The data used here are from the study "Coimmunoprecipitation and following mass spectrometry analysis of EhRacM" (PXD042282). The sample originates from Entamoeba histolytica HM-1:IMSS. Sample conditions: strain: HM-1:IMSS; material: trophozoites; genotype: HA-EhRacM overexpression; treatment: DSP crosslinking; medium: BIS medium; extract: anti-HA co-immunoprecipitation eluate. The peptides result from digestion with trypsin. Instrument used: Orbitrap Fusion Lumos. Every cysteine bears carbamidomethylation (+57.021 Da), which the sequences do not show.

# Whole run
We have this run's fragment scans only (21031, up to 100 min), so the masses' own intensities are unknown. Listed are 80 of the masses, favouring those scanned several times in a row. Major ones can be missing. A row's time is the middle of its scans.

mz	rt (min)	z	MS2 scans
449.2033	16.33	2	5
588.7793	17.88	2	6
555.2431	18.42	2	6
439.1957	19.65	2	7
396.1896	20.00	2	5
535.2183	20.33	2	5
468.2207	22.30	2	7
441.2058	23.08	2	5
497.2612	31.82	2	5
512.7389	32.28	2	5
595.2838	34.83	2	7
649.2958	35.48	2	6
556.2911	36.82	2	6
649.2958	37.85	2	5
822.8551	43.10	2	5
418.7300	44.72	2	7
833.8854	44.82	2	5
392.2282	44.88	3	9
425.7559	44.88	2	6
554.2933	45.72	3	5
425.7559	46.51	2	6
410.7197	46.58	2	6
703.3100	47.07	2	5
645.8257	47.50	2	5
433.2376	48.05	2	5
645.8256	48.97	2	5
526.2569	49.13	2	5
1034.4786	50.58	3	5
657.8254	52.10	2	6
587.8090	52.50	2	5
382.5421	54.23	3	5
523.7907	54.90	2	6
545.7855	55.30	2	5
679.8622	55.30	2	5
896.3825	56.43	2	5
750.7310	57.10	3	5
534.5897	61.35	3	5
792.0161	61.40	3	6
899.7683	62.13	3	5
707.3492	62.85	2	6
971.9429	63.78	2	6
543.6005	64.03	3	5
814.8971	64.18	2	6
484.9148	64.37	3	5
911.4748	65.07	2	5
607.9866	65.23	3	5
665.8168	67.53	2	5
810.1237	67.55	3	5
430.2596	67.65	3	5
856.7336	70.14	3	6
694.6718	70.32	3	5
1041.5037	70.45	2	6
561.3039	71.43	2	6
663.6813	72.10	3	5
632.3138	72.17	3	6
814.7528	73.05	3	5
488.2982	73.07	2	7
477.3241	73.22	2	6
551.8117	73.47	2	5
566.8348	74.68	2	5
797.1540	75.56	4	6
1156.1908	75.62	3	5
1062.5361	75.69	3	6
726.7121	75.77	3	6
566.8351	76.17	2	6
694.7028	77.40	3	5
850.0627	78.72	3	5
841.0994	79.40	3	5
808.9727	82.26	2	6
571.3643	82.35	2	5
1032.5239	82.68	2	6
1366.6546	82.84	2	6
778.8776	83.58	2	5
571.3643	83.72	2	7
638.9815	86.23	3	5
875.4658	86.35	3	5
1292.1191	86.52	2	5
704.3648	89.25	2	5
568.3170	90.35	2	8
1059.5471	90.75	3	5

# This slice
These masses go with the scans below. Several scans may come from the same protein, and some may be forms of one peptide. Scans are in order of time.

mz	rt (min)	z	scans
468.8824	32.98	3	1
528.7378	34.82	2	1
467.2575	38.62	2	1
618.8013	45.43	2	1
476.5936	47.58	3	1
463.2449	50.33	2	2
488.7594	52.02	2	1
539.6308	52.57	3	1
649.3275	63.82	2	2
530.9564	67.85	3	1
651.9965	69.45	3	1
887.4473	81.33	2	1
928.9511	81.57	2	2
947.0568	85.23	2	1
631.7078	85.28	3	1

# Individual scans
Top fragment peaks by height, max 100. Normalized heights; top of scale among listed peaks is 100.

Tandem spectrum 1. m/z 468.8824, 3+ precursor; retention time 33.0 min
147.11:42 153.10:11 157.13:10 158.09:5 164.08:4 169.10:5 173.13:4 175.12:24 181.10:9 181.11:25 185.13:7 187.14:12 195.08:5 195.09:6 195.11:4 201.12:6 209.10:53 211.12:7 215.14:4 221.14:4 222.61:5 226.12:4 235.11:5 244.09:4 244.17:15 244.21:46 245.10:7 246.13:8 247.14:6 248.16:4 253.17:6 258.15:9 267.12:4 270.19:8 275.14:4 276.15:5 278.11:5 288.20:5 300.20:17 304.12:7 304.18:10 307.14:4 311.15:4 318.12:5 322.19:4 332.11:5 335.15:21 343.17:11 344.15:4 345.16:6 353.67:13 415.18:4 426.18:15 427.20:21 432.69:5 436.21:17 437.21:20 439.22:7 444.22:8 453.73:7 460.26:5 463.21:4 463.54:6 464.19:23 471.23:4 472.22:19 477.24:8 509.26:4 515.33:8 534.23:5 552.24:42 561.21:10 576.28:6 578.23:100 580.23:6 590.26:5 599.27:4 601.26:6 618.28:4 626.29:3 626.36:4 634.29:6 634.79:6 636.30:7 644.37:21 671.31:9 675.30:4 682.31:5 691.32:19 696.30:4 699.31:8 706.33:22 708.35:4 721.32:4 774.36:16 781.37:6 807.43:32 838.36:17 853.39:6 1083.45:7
Putative IDs:
1. HALDDFKNECR (0.99)
Protein: V-type proton ATPase subunit C (EHI_092600, C4LV20)
Fragment annotation:
175.12 y1
335.15 y2
464.19 y3
578.23 y4
706.33 y5
353.67 y5²⁺
853.39 y6
427.20 y6²⁺
1083.45 y8
634.29 y10²⁺
209.10 b2
322.19 b3
437.21 b4
552.24 b5
699.31 b6
471.23 b8²⁺
158.09 y1-NH3
318.12 y2-NH3
561.21 y4-NH3
345.16 y5-NH3²⁺
590.26 y9-NH3²⁺
304.18 b3-H2O
534.23 b5-H2O
181.11 a2
671.31 a6
463.21 parent-NH3³⁺
157.13 int. AL-CO
185.13 int. AL
244.09 int. NE
344.15 int. LDD
415.18 int. ALDD
463.54 parent-NH3³⁺ iso1
634.79 y10²⁺ iso1

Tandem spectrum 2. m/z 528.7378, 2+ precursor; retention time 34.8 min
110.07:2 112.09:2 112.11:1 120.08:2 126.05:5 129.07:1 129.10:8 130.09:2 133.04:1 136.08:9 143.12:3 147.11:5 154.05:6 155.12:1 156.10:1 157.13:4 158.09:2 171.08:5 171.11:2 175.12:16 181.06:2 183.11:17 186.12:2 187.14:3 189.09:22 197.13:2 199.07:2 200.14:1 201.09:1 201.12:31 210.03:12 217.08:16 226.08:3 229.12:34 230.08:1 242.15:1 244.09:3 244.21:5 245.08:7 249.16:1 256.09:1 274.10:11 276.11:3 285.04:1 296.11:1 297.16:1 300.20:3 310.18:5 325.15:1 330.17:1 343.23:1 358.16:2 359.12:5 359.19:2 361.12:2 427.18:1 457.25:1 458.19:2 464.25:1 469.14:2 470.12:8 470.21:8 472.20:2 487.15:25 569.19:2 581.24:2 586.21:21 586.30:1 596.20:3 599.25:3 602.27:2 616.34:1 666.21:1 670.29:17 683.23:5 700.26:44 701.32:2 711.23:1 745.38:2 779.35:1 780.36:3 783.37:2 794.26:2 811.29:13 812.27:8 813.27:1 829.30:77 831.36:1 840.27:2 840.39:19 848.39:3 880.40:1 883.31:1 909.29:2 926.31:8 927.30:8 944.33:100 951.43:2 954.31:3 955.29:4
Putative IDs:
1. SEGLAECYK (0.99)
Protein: V-type proton ATPase subunit C (EHI_092600, C4LV20)
Fragment annotation:
147.11 y1
310.18 y2
470.21 y3
599.25 y4
670.29 y5
783.37 y6
840.39 y7
217.08 b2
274.10 b3
129.10 y1-H2O
130.09 y1-NH3
581.24 y4-H2O
951.43 y8-H2O
199.07 b2-H2O
256.09 b3-H2O
189.09 a2
133.04 imm C(cam)
136.08 imm Y

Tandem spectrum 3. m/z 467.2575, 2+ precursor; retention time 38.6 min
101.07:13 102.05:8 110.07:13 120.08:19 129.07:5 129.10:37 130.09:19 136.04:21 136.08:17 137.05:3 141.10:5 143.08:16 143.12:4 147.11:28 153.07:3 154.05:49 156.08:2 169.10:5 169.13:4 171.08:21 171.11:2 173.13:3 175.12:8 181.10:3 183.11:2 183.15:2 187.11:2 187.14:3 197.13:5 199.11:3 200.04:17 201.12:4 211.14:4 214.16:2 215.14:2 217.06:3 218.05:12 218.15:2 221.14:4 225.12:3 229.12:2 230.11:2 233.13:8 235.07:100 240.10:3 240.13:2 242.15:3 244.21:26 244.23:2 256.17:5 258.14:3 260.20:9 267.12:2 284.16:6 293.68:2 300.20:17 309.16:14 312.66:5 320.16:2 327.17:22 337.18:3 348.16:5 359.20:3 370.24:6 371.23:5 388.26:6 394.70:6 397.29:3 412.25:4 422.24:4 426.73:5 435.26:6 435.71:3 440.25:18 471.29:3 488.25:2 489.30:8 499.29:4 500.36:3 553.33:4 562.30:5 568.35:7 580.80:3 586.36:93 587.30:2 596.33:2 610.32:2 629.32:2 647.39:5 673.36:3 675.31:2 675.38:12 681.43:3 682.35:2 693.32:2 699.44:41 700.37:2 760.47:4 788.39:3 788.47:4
Putative IDs:
1. SM(+15.99)IPTQLK (0.99)
Protein: V-type proton ATPase subunit C (EHI_092600, C4LV20)
Fragment annotation:
147.11 y1
260.20 y2
388.26 y3
489.30 y4
586.36 y5
293.68 y5²⁺
699.44 y6
235.07 b2
348.16 b3
129.10 y1-H2O
130.09 y1-NH3
370.24 y3-H2O
371.23 y3-NH3
471.29 y4-H2O
568.35 y5-H2O
681.43 y6-H2O
171.08 b2-CH4SO
217.06 b2-H2O
284.16 b3-CH4SO
610.32 b6-CH4SO
320.16 a3
435.26 parent-CH4SO²⁺
309.16 int. PTQ-H2O
327.17 int. PTQ
440.25 int. IPTQ
101.07 imm Q

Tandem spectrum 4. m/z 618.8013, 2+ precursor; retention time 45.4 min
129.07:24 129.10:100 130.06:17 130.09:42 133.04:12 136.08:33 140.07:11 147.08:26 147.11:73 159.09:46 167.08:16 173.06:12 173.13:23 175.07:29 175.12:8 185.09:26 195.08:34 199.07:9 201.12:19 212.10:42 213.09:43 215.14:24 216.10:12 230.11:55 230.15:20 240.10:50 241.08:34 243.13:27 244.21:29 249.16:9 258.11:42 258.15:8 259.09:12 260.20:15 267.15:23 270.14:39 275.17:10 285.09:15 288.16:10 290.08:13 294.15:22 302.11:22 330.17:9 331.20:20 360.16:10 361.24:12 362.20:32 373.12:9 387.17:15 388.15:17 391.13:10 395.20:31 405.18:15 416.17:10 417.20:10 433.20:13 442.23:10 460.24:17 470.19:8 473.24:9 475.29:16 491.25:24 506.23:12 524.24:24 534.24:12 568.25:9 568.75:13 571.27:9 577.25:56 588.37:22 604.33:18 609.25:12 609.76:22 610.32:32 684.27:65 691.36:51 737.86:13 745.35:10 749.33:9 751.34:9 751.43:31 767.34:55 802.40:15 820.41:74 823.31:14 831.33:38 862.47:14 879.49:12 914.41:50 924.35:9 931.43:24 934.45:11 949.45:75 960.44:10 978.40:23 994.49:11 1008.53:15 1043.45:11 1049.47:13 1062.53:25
Putative IDs:
1. SSLEESLESQK (0.99)
Protein: V-type proton ATPase subunit C (EHI_092600, C4LV20)
Fragment annotation:
147.11 y1
275.17 y2
362.20 y3
491.25 y4
604.33 y5
691.36 y6
820.41 y7
949.45 y8
1062.53 y9
175.07 b2
288.16 b3
417.20 b4
129.10 y1-H2O
130.09 y1-NH3
258.15 y2-NH3
473.24 y4-H2O
802.40 y7-H2O
931.43 y8-H2O
270.14 b3-H2O
147.08 a2
330.17 int. SLE
Likely co-fragmented peptide: QEFFCETM(+15.99)K (2+, m/z 618.26): b2 258.11, y2 294.15, y3 395.20, b3 405.18, y4 524.24, y5 684.27, y6 831.33, y7 978.40

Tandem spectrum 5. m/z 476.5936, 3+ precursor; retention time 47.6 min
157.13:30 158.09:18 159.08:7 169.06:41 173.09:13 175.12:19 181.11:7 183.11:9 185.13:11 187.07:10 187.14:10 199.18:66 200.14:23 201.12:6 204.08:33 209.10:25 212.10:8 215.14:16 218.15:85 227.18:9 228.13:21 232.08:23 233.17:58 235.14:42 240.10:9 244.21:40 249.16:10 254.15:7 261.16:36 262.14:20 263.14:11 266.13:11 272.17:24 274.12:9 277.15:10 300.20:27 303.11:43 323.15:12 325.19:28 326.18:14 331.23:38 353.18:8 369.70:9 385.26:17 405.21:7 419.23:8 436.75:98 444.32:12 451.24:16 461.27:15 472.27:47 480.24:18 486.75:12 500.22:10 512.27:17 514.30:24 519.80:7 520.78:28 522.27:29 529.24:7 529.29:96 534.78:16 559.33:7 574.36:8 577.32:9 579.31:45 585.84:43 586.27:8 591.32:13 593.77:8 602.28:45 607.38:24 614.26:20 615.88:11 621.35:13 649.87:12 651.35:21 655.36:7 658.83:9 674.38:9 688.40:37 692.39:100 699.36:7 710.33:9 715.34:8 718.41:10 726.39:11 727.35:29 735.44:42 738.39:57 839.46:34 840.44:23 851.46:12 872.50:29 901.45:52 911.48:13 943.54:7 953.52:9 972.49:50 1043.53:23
Putative IDs:
1. EGALNAHQYILAK (0.99)
Protein: Receptor mediated endocytosis protein, putative (EHI_105270, C4M131)
Fragment annotation:
218.15 y2
331.23 y3
444.32 y4
607.38 y5
735.44 y6
872.50 y7
436.75 y7²⁺
943.54 y8
472.27 y8²⁺
529.29 y9²⁺
585.84 y10²⁺
621.35 y11²⁺
649.87 y12²⁺
187.07 b2
200.14 y2-H2O
201.12 y2-NH3
718.41 y6-NH3
520.78 y9-NH3²⁺
577.32 y10-NH3²⁺
169.06 b2-H2O
240.10 b3-H2O
353.18 b4-H2O
159.08 a2
323.15 int. NAH
405.21 int. QYI
500.22 int. AHQY
Likely co-fragmented peptide: ILCAAYSHELPR (3+, m/z 477.25): y1 175.12, b2 227.18, y2 272.17, y3 385.26, y4 514.30, y5 651.35, y6 738.39, y7 901.45, y8 972.49, y9 1043.53

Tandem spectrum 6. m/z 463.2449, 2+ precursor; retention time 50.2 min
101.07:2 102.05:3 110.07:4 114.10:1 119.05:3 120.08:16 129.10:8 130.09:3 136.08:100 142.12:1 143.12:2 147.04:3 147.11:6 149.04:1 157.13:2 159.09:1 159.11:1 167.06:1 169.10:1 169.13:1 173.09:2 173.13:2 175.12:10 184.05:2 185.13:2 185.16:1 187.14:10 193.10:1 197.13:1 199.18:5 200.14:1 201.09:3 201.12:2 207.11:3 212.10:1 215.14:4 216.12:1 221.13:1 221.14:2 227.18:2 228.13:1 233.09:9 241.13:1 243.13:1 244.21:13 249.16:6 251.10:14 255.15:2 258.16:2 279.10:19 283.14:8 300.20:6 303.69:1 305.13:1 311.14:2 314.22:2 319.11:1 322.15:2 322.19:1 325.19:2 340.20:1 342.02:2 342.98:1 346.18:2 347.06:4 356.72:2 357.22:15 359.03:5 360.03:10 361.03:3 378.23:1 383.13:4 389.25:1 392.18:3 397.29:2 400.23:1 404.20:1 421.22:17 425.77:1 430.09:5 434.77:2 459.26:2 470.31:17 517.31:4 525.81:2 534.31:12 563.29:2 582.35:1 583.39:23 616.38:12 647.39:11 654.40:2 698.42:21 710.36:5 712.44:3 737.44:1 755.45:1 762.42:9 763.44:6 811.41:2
Putative IDs:
1. YDLIVM(+15.99)R (0.99)
Protein: V-type proton ATPase subunit C (EHI_092600, C4LV20)
Fragment annotation:
175.12 y1
322.15 y2
421.22 y3
534.31 y4
647.39 y5
762.42 y6
279.10 b2
392.18 b3
258.16 y2-CH4SO
305.13 y2-NH3
357.22 y3-CH4SO
404.20 y3-NH3
470.31 y4-CH4SO
583.39 y5-CH4SO
698.42 y6-CH4SO
251.10 a2
136.08 imm Y

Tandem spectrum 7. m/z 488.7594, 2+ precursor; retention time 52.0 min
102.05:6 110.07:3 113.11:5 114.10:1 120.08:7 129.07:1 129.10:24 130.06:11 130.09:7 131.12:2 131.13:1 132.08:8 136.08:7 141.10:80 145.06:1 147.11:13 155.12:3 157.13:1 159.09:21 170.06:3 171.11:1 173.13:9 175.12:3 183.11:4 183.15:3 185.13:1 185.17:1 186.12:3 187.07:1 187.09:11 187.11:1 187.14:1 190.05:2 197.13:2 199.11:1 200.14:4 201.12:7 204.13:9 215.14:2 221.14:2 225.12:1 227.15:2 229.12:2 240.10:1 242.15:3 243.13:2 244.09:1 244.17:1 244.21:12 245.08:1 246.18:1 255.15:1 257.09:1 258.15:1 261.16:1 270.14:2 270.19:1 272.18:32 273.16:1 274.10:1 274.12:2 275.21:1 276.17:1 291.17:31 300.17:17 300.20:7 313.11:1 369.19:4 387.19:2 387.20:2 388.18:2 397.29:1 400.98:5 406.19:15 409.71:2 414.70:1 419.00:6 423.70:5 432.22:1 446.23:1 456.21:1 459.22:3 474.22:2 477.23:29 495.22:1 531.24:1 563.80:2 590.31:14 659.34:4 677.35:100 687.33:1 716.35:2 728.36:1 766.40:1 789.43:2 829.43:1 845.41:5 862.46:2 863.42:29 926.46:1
Putative IDs:
1. IWSIADSGK (0.99)
Protein: Receptor mediated endocytosis protein, putative (EHI_105270, C4M131)
Fragment annotation:
147.11 y1
204.13 y2
291.17 y3
406.19 y4
477.23 y5
590.31 y6
677.35 y7
863.42 y8
432.22 y8²⁺
300.17 b2
387.20 b3
129.10 y1-H2O
130.09 y1-NH3
186.12 y2-H2O
187.11 y2-NH3
273.16 y3-H2O
388.18 y4-H2O
459.22 y5-H2O
659.34 y7-H2O
845.41 y8-H2O
423.70 y8-NH3²⁺
369.19 b3-H2O
272.18 a2
145.06 int. SG
157.13 int. IA-CO
173.13 int. SI-CO
183.11 int. SI-H2O
185.13 int. IA
187.07 int. AD
201.12 int. SI
274.10 int. ADS
274.12 int. WS
387.19 int. SIAD
159.09 imm W

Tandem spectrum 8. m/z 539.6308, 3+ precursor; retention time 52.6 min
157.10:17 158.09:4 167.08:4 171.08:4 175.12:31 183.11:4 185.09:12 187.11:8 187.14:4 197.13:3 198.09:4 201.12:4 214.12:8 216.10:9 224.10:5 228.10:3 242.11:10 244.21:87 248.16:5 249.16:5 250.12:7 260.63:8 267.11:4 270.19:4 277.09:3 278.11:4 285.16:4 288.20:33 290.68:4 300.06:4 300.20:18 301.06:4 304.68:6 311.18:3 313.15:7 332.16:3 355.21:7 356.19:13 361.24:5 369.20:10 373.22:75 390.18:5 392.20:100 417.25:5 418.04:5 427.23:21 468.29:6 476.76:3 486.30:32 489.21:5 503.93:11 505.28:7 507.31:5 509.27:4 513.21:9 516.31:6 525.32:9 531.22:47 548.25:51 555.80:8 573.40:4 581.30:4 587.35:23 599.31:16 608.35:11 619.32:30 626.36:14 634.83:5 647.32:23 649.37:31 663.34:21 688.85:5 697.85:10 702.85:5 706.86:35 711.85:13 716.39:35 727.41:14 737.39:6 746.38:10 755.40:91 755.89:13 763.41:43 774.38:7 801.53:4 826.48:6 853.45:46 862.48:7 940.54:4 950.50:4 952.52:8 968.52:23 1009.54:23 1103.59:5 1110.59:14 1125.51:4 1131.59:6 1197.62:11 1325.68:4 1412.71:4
Putative IDs:
1. RPTIGTEVNYLPTR (0.99)
Protein: V-type proton ATPase subunit C (EHI_092600, C4LV20)
Fragment annotation:
175.12 y1
373.22 y3
187.11 y3²⁺
486.30 y4
649.37 y5
763.41 y6
862.48 y7
355.21 b3
468.29 b4
525.32 b5
626.36 b6
755.40 b7
968.52 b9
1131.59 b10
158.09 y1-NH3
356.19 y3-NH3
746.38 y6-NH3
507.31 b5-H2O
608.35 b6-H2O
304.68 b6-H2O²⁺
737.39 b7-H2O
369.20 b7-H2O²⁺
950.50 b9-H2O
727.41 a7
1103.59 a10

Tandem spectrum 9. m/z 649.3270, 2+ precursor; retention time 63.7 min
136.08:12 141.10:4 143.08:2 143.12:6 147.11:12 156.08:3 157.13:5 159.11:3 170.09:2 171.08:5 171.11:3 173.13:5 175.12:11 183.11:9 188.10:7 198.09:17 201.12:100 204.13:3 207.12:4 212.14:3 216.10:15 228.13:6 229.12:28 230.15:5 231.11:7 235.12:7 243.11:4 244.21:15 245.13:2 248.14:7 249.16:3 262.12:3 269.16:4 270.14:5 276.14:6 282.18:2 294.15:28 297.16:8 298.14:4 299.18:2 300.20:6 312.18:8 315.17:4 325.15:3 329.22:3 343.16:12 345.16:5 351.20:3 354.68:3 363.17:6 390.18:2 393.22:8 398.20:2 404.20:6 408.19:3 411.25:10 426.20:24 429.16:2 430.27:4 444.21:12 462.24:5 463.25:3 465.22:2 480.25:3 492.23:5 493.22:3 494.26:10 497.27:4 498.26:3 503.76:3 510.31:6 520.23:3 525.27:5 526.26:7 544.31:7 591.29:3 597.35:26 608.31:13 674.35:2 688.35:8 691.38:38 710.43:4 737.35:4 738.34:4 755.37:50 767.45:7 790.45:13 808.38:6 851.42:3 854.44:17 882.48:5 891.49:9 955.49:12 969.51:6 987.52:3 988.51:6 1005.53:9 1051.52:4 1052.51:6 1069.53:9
Putative IDs:
1. DLNTVFNTVM(+15.99)K (0.99)
Protein: Receptor mediated endocytosis protein, putative (EHI_105270, C4M131)
Fragment annotation:
147.11 y1
294.15 y2
393.22 y3
494.26 y4
608.31 y5
755.37 y6
854.44 y7
955.49 y8
1069.53 y9
229.12 b2
343.16 b3
444.21 b4
230.15 y2-CH4SO
276.14 y2-H2O
329.22 y3-CH4SO
430.27 y4-CH4SO
544.31 y5-CH4SO
591.29 y5-NH3
691.38 y6-CH4SO
738.34 y6-NH3
790.45 y7-CH4SO
891.49 y8-CH4SO
1005.53 y9-CH4SO
1051.52 y9-H2O
1052.51 y9-NH3
526.26 y9-H2O²⁺
325.15 b3-H2O
426.20 b4-H2O
525.27 b5-H2O
201.12 a2
315.17 a3
188.10 int. NT-CO
198.09 int. NT-H2O
216.10 int. NT
228.13 int. LN
262.12 int. FN
345.16 int. FNT-H2O
363.17 int. FNT
462.24 int. NTVF

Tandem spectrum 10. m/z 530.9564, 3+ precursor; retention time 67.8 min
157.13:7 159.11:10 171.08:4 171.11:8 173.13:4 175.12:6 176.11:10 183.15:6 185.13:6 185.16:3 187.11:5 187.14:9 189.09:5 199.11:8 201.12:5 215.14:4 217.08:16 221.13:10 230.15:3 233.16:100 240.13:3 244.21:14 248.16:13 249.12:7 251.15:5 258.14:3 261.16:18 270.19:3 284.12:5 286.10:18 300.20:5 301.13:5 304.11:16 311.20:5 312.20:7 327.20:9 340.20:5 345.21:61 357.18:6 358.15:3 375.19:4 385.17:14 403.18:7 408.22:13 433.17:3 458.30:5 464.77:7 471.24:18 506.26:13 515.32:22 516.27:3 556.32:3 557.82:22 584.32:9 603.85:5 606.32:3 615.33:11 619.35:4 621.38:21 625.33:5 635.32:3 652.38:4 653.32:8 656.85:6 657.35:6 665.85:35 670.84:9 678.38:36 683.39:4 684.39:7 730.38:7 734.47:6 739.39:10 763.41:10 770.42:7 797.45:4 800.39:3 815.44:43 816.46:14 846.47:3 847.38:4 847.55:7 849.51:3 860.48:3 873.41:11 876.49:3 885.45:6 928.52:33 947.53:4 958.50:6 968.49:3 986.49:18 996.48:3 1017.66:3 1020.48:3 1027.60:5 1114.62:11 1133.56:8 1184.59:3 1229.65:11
Putative IDs:
1. LFTDSVLHYGLPTK (0.99)
Protein: V-type proton ATPase subunit C (EHI_092600, C4LV20)
Fragment annotation:
248.16 y2
345.21 y3
458.30 y4
515.32 y5
678.38 y6
815.44 y7
408.22 y7²⁺
928.52 y8
464.77 y8²⁺
1027.60 y9
1114.62 y10
557.82 y10²⁺
1229.65 y11
615.33 y11²⁺
665.85 y12²⁺
739.39 y13²⁺
261.16 b2
1133.56 b10
230.15 y2-H2O
327.20 y3-H2O
606.32 y11-H2O²⁺
656.85 y12-H2O²⁺
730.38 y13-H2O²⁺
233.16 a2
159.11 int. SV-CO
171.11 int. GL
187.11 int. SV
189.09 int. TD-CO
199.11 int. PT
217.08 int. TD
221.13 int. FT-CO
249.12 int. FT
251.15 int. LH
286.10 int. TDS-H2O
301.13 int. HY
304.11 int. TDS
358.15 int. HYG
403.18 int. TDSV
471.24 int. LHYG
657.35 y12-H2O²⁺ iso1

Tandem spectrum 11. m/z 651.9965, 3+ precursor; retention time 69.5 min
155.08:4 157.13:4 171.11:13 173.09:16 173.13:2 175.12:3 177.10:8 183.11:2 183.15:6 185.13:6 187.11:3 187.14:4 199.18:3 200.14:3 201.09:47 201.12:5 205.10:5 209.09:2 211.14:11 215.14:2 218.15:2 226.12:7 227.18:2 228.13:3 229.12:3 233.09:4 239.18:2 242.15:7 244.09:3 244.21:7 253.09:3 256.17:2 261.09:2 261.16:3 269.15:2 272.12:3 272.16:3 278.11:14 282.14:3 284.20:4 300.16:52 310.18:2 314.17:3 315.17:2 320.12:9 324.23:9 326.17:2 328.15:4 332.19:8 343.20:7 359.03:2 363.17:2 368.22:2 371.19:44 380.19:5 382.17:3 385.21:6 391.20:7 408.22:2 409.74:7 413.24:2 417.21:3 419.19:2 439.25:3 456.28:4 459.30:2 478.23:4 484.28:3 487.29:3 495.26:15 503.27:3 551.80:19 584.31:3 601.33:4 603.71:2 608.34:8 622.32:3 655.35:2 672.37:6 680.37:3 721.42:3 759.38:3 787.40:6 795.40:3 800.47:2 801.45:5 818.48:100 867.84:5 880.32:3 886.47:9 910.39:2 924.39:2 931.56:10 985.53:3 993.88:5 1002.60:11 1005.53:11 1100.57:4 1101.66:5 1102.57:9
Putative IDs:
1. YNLAAGDFPPIDVYKDR (0.90)
Protein: Receptor mediated endocytosis protein, putative (EHI_105270, C4M131)
Fragment annotation:
175.12 y1
680.37 y5
795.40 y6
1005.53 y8
503.27 y8²⁺
551.80 y9²⁺
278.11 b2
391.20 b3
261.09 b2-NH3
Likely co-fragmented peptide: AEVAIPLIYNAK (2+, m/z 651.38): b2 201.09, y2 218.15, b3 300.16, y3 332.19, b4 371.19, b5 484.28, y4 495.26, y5 608.34, y6 721.42, y7 818.48, y8 931.56, y9 1002.60, y10 1101.66

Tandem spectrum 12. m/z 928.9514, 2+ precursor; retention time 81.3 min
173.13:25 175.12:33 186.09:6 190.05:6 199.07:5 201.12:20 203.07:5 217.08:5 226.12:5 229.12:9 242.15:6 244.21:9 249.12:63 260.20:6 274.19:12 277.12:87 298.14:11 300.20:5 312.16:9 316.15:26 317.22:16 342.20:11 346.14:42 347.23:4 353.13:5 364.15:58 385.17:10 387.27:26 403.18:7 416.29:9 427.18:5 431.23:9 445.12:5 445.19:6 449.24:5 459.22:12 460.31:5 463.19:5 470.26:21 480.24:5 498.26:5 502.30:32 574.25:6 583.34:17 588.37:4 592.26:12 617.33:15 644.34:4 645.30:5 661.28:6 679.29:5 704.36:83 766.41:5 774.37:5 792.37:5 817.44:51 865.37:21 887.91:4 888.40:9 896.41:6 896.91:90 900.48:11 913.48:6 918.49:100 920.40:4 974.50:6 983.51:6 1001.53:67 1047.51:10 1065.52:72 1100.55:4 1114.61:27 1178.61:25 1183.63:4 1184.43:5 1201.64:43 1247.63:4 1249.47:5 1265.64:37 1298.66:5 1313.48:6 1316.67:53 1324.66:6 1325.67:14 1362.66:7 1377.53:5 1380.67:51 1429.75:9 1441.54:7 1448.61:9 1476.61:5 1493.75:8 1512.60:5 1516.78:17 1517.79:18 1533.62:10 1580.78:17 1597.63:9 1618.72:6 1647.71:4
Putative IDs:
1. FESLDSLM(+15.99)TLSDDLVR (0.99)
Protein: V-type proton ATPase subunit C (EHI_092600, C4LV20)
Fragment annotation:
175.12 y1
274.19 y2
387.27 y3
502.30 y4
617.33 y5
704.36 y6
817.44 y7
918.49 y8
1065.52 y9
1178.61 y10
1265.64 y11
1380.67 y12
1493.75 y13
1580.78 y14
277.12 b2
364.15 b3
592.26 b5
679.29 b6
792.37 b7
900.48 y8-H2O
1001.53 y9-CH4SO
1047.51 y9-H2O
1114.61 y10-CH4SO
1201.64 y11-CH4SO
1247.63 y11-H2O
1316.67 y12-CH4SO
1362.66 y12-H2O
1429.75 y13-CH4SO
1516.78 y14-CH4SO
346.14 b3-H2O
459.22 b4-H2O
574.25 b5-H2O
661.28 b6-H2O
774.37 b7-H2O
249.12 a2
173.13 int. SL-CO
199.07 int. ES-H2O
201.12 int. SL
203.07 int. DS
217.08 int. ES
229.12 int. LD
298.14 int. SLD-H2O
316.15 int. SLD
403.18 int. SLDS
445.19 int. ESLD
463.19 int. DSLM(+15.99)
1517.79 y14-CH4SO iso1

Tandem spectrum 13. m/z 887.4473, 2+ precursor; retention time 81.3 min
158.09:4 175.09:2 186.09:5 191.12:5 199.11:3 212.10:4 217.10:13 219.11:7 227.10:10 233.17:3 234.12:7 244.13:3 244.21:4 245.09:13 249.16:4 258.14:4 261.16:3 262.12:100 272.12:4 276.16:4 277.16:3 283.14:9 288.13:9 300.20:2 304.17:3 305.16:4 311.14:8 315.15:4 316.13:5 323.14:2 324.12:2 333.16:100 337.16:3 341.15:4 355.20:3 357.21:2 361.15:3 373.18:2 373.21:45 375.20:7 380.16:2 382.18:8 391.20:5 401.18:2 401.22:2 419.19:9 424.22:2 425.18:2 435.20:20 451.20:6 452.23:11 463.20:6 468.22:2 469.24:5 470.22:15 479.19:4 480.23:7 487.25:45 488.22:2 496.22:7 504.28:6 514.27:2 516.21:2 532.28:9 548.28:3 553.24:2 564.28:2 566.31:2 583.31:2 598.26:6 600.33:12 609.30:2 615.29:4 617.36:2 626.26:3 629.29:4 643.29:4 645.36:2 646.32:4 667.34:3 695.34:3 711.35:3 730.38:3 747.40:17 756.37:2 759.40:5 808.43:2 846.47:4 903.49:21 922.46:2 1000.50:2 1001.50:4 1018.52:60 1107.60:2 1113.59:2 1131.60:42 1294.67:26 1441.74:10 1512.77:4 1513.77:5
Putative IDs: no peptide assigned
A peptide near this m/z would explain some peaks: FNAFYLNGVFINPEK (2+, m/z 886.95): b2 262.12, y2 276.16, b3 333.16, y3 373.21, b4 480.23, y4 487.25, y5 600.33, b5 643.29, y6 747.40, b6 756.37, y7 846.47, y8 903.49

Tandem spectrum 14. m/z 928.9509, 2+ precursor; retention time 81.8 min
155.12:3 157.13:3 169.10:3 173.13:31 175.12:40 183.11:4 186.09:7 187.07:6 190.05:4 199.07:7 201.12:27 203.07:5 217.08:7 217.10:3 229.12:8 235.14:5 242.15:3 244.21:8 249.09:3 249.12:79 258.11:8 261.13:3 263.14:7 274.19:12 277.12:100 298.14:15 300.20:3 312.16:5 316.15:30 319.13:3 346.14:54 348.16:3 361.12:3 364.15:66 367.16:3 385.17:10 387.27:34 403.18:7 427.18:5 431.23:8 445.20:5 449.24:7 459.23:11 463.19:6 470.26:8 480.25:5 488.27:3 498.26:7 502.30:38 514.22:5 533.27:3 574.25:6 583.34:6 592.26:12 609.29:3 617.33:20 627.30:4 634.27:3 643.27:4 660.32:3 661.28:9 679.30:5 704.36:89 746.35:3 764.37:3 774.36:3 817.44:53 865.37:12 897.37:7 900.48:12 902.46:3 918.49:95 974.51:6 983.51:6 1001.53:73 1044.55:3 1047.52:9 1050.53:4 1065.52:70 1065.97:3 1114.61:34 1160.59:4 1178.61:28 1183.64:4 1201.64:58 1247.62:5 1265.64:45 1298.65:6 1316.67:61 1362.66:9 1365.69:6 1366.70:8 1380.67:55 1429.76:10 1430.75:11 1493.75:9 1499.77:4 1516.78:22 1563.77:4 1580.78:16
The same precursor as scan 12. Shared peaks include that scan's y7, y8, y9, y10, y11, y12, y13 and y14.
Putative IDs:
1. FESLDSLM(+15.99)TLSDDLVR (0.99)
Protein: V-type proton ATPase subunit C (EHI_092600, C4LV20)
Fragment annotation:
175.12 y1
274.19 y2
387.27 y3
502.30 y4
617.33 y5
704.36 y6
817.44 y7
918.49 y8
1065.52 y9
533.27 y9²⁺
1178.61 y10
1265.64 y11
1380.67 y12
1493.75 y13
1580.78 y14
277.12 b2
364.15 b3
592.26 b5
679.30 b6
900.48 y8-H2O
1001.53 y9-CH4SO
1047.52 y9-H2O
1114.61 y10-CH4SO
1160.59 y10-H2O
1201.64 y11-CH4SO
1247.62 y11-H2O
1316.67 y12-CH4SO
1362.66 y12-H2O
1429.76 y13-CH4SO
1516.78 y14-CH4SO
1563.77 y14-NH3
346.14 b3-H2O
459.23 b4-H2O
574.25 b5-H2O
661.28 b6-H2O
774.36 b7-H2O
249.12 a2
173.13 int. SL-CO
183.11 int. SL-H2O
199.07 int. ES-H2O
201.12 int. SL
203.07 int. DS
217.08 int. ES
229.12 int. LD
249.09 int. M(+15.99)T
261.13 int. LM(+15.99)
298.14 int. SLD-H2O
316.15 int. SLD
348.16 int. SLM(+15.99)
403.18 int. SLDS
463.19 int. DSLM(+15.99)
1430.75 y13-CH4SO iso1

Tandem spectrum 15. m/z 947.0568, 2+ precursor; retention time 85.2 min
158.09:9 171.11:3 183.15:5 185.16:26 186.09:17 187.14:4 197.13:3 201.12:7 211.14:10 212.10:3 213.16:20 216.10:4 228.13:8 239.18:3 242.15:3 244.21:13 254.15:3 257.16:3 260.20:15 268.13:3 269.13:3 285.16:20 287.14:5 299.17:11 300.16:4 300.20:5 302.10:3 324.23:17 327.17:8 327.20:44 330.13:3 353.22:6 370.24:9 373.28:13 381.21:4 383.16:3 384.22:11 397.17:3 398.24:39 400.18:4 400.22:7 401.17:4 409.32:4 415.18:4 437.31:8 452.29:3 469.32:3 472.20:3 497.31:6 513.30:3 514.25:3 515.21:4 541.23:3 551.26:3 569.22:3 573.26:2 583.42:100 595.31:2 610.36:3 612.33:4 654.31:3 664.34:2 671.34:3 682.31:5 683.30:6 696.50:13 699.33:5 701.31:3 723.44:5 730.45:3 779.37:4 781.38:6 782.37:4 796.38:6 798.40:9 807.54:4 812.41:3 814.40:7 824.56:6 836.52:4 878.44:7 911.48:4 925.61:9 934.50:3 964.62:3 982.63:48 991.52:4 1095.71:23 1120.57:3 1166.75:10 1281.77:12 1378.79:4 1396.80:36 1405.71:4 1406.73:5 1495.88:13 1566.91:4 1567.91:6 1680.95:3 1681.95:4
Putative IDs:
1. VINAVDDALGTQIPLLLK (0.99)
Protein: Receptor mediated endocytosis protein, putative (EHI_105270, C4M131)
Fragment annotation:
260.20 y2
373.28 y3
583.42 y5
696.50 y6
824.56 y7
925.61 y8
982.63 y9
1095.71 y10
1166.75 y11
1281.77 y12
1396.80 y13
1495.88 y14
1566.91 y15
1680.95 y16
213.16 b2
327.20 b3
398.24 b4
497.31 b5
612.33 b6
798.40 b8
911.48 b9
807.54 y7-NH3
964.62 y9-H2O
1378.79 y13-H2O
381.21 b4-NH3
595.31 b6-NH3
781.38 b8-NH3
185.16 a2
370.24 a4
469.32 a5
158.09 int. NA-CO
171.11 int. AV
183.15 int. IP-CO
186.09 int. NA
211.14 int. IP
228.13 int. IN
242.15 int. QI
269.13 int. GTQ-H2O
285.16 int. NAV
287.14 int. GTQ
299.17 int. INA
300.16 int. DAL
302.10 int. DDA
324.23 int. IPL
330.13 int. VDD
400.18 int. NAVD
400.22 int. LGTQ
401.17 int. AVDD
415.18 int. DDAL
437.31 int. IPLL
452.29 int. QIPL
1567.91 y15 iso1
1681.95 y16 iso1

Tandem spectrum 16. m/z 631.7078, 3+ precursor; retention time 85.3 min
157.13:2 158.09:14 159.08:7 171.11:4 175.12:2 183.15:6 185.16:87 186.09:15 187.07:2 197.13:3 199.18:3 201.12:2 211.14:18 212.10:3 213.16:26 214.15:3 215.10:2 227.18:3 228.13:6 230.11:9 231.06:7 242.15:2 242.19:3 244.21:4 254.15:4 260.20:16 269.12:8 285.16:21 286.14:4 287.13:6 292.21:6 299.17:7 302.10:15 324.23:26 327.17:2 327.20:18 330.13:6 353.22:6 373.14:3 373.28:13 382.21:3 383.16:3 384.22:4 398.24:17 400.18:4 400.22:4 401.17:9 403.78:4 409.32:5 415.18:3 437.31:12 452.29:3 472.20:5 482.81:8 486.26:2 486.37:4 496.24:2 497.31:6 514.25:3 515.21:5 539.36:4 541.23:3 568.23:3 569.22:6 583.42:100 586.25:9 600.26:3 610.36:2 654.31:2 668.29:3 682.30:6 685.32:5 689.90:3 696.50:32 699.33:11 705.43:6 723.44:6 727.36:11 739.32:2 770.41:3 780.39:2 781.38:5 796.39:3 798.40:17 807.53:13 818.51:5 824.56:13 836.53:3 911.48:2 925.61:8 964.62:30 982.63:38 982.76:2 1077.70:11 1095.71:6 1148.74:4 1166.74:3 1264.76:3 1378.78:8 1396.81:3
Same neutral mass as scan 15, in a different charge state and at about the same time. Recurring here: that scan's y5, y6, y7, y8, y9, y10, y11 and y13.
Putative IDs:
1. VINAVDDALGTQIPLLLK (0.99)
Protein: Receptor mediated endocytosis protein, putative (EHI_105270, C4M131)
Fragment annotation:
260.20 y2
373.28 y3
486.37 y4
583.42 y5
292.21 y5²⁺
696.50 y6
824.56 y7
925.61 y8
982.63 y9
1095.71 y10
1166.74 y11
1396.81 y13
213.16 b2
327.20 b3
398.24 b4
497.31 b5
727.36 b7
798.40 b8
911.48 b9
242.19 y2-H2O
807.53 y7-NH3
964.62 y9-H2O
482.81 y9-H2O²⁺
1077.70 y10-H2O
539.36 y10-H2O²⁺
1148.74 y11-H2O
1378.78 y13-H2O
689.90 y13-H2O²⁺
780.39 b8-H2O
781.38 b8-NH3
185.16 a2
770.41 a8
158.09 int. NA-CO
159.08 int. GT
171.11 int. AV
183.15 int. IP-CO
186.09 int. NA
187.07 int. DA
199.18 int. LL-CO
211.14 int. IP
212.10 int. TQ-H2O
214.15 int. QI-CO
215.10 int. VD
227.18 int. LL
228.13 int. IN
230.11 int. TQ
231.06 int. DD
242.15 int. QI
269.12 int. GTQ-H2O
285.16 int. NAV
286.14 int. AVD
287.13 int. GTQ
299.17 int. INA
302.10 int. DDA
324.23 int. IPL
330.13 int. VDD
400.18 int. NAVD
400.22 int. LGTQ
401.17 int. AVDD
415.18 int. DDAL
437.31 int. IPLL
452.29 int. QIPL

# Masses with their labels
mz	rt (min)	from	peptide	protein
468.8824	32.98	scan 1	HALDDFKNECR	V-type proton ATPase subunit C (C4LV20)
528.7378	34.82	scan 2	SEGLAECYK	V-type proton ATPase subunit C (C4LV20)
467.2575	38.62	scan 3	SM(+15.99)IPTQLK	V-type proton ATPase subunit C (C4LV20)
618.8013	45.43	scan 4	SSLEESLESQK	V-type proton ATPase subunit C (C4LV20)
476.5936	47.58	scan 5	EGALNAHQYILAK	Receptor mediated endocytosis protein, putative (C4M131)
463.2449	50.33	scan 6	YDLIVM(+15.99)R	V-type proton ATPase subunit C (C4LV20)
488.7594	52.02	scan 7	IWSIADSGK	Receptor mediated endocytosis protein, putative (C4M131)
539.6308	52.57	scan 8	RPTIGTEVNYLPTR	V-type proton ATPase subunit C (C4LV20)
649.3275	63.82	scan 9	DLNTVFNTVM(+15.99)K	Receptor mediated endocytosis protein, putative (C4M131)
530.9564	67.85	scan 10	LFTDSVLHYGLPTK	V-type proton ATPase subunit C (C4LV20)
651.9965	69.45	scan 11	YNLAAGDFPPIDVYKDR	Receptor mediated endocytosis protein, putative (C4M131)
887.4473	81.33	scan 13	not assigned	-
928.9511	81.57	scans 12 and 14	FESLDSLM(+15.99)TLSDDLVR	V-type proton ATPase subunit C (C4LV20)
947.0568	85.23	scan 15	VINAVDDALGTQIPLLLK	Receptor mediated endocytosis protein, putative (C4M131)
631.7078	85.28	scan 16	VINAVDDALGTQIPLLLK	Receptor mediated endocytosis protein, putative (C4M131)

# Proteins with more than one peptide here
- Scans 1, 2, 3, 4, 6, 8, 10, 12 and 14: 8 peptides of V-type proton ATPase subunit C (EHI_092600, C4LV20). These scans cover residues 31-63, 226-236, 257-267, 293-313 and 330-343 of its 378 residues.
- Scans 5, 7, 9, 11, 15 and 16: 5 peptides of Receptor mediated endocytosis protein, putative (EHI_105270, C4M131). These scans cover residues 330-340, 342-358, 374-391 and 466-487 of its 507 residues.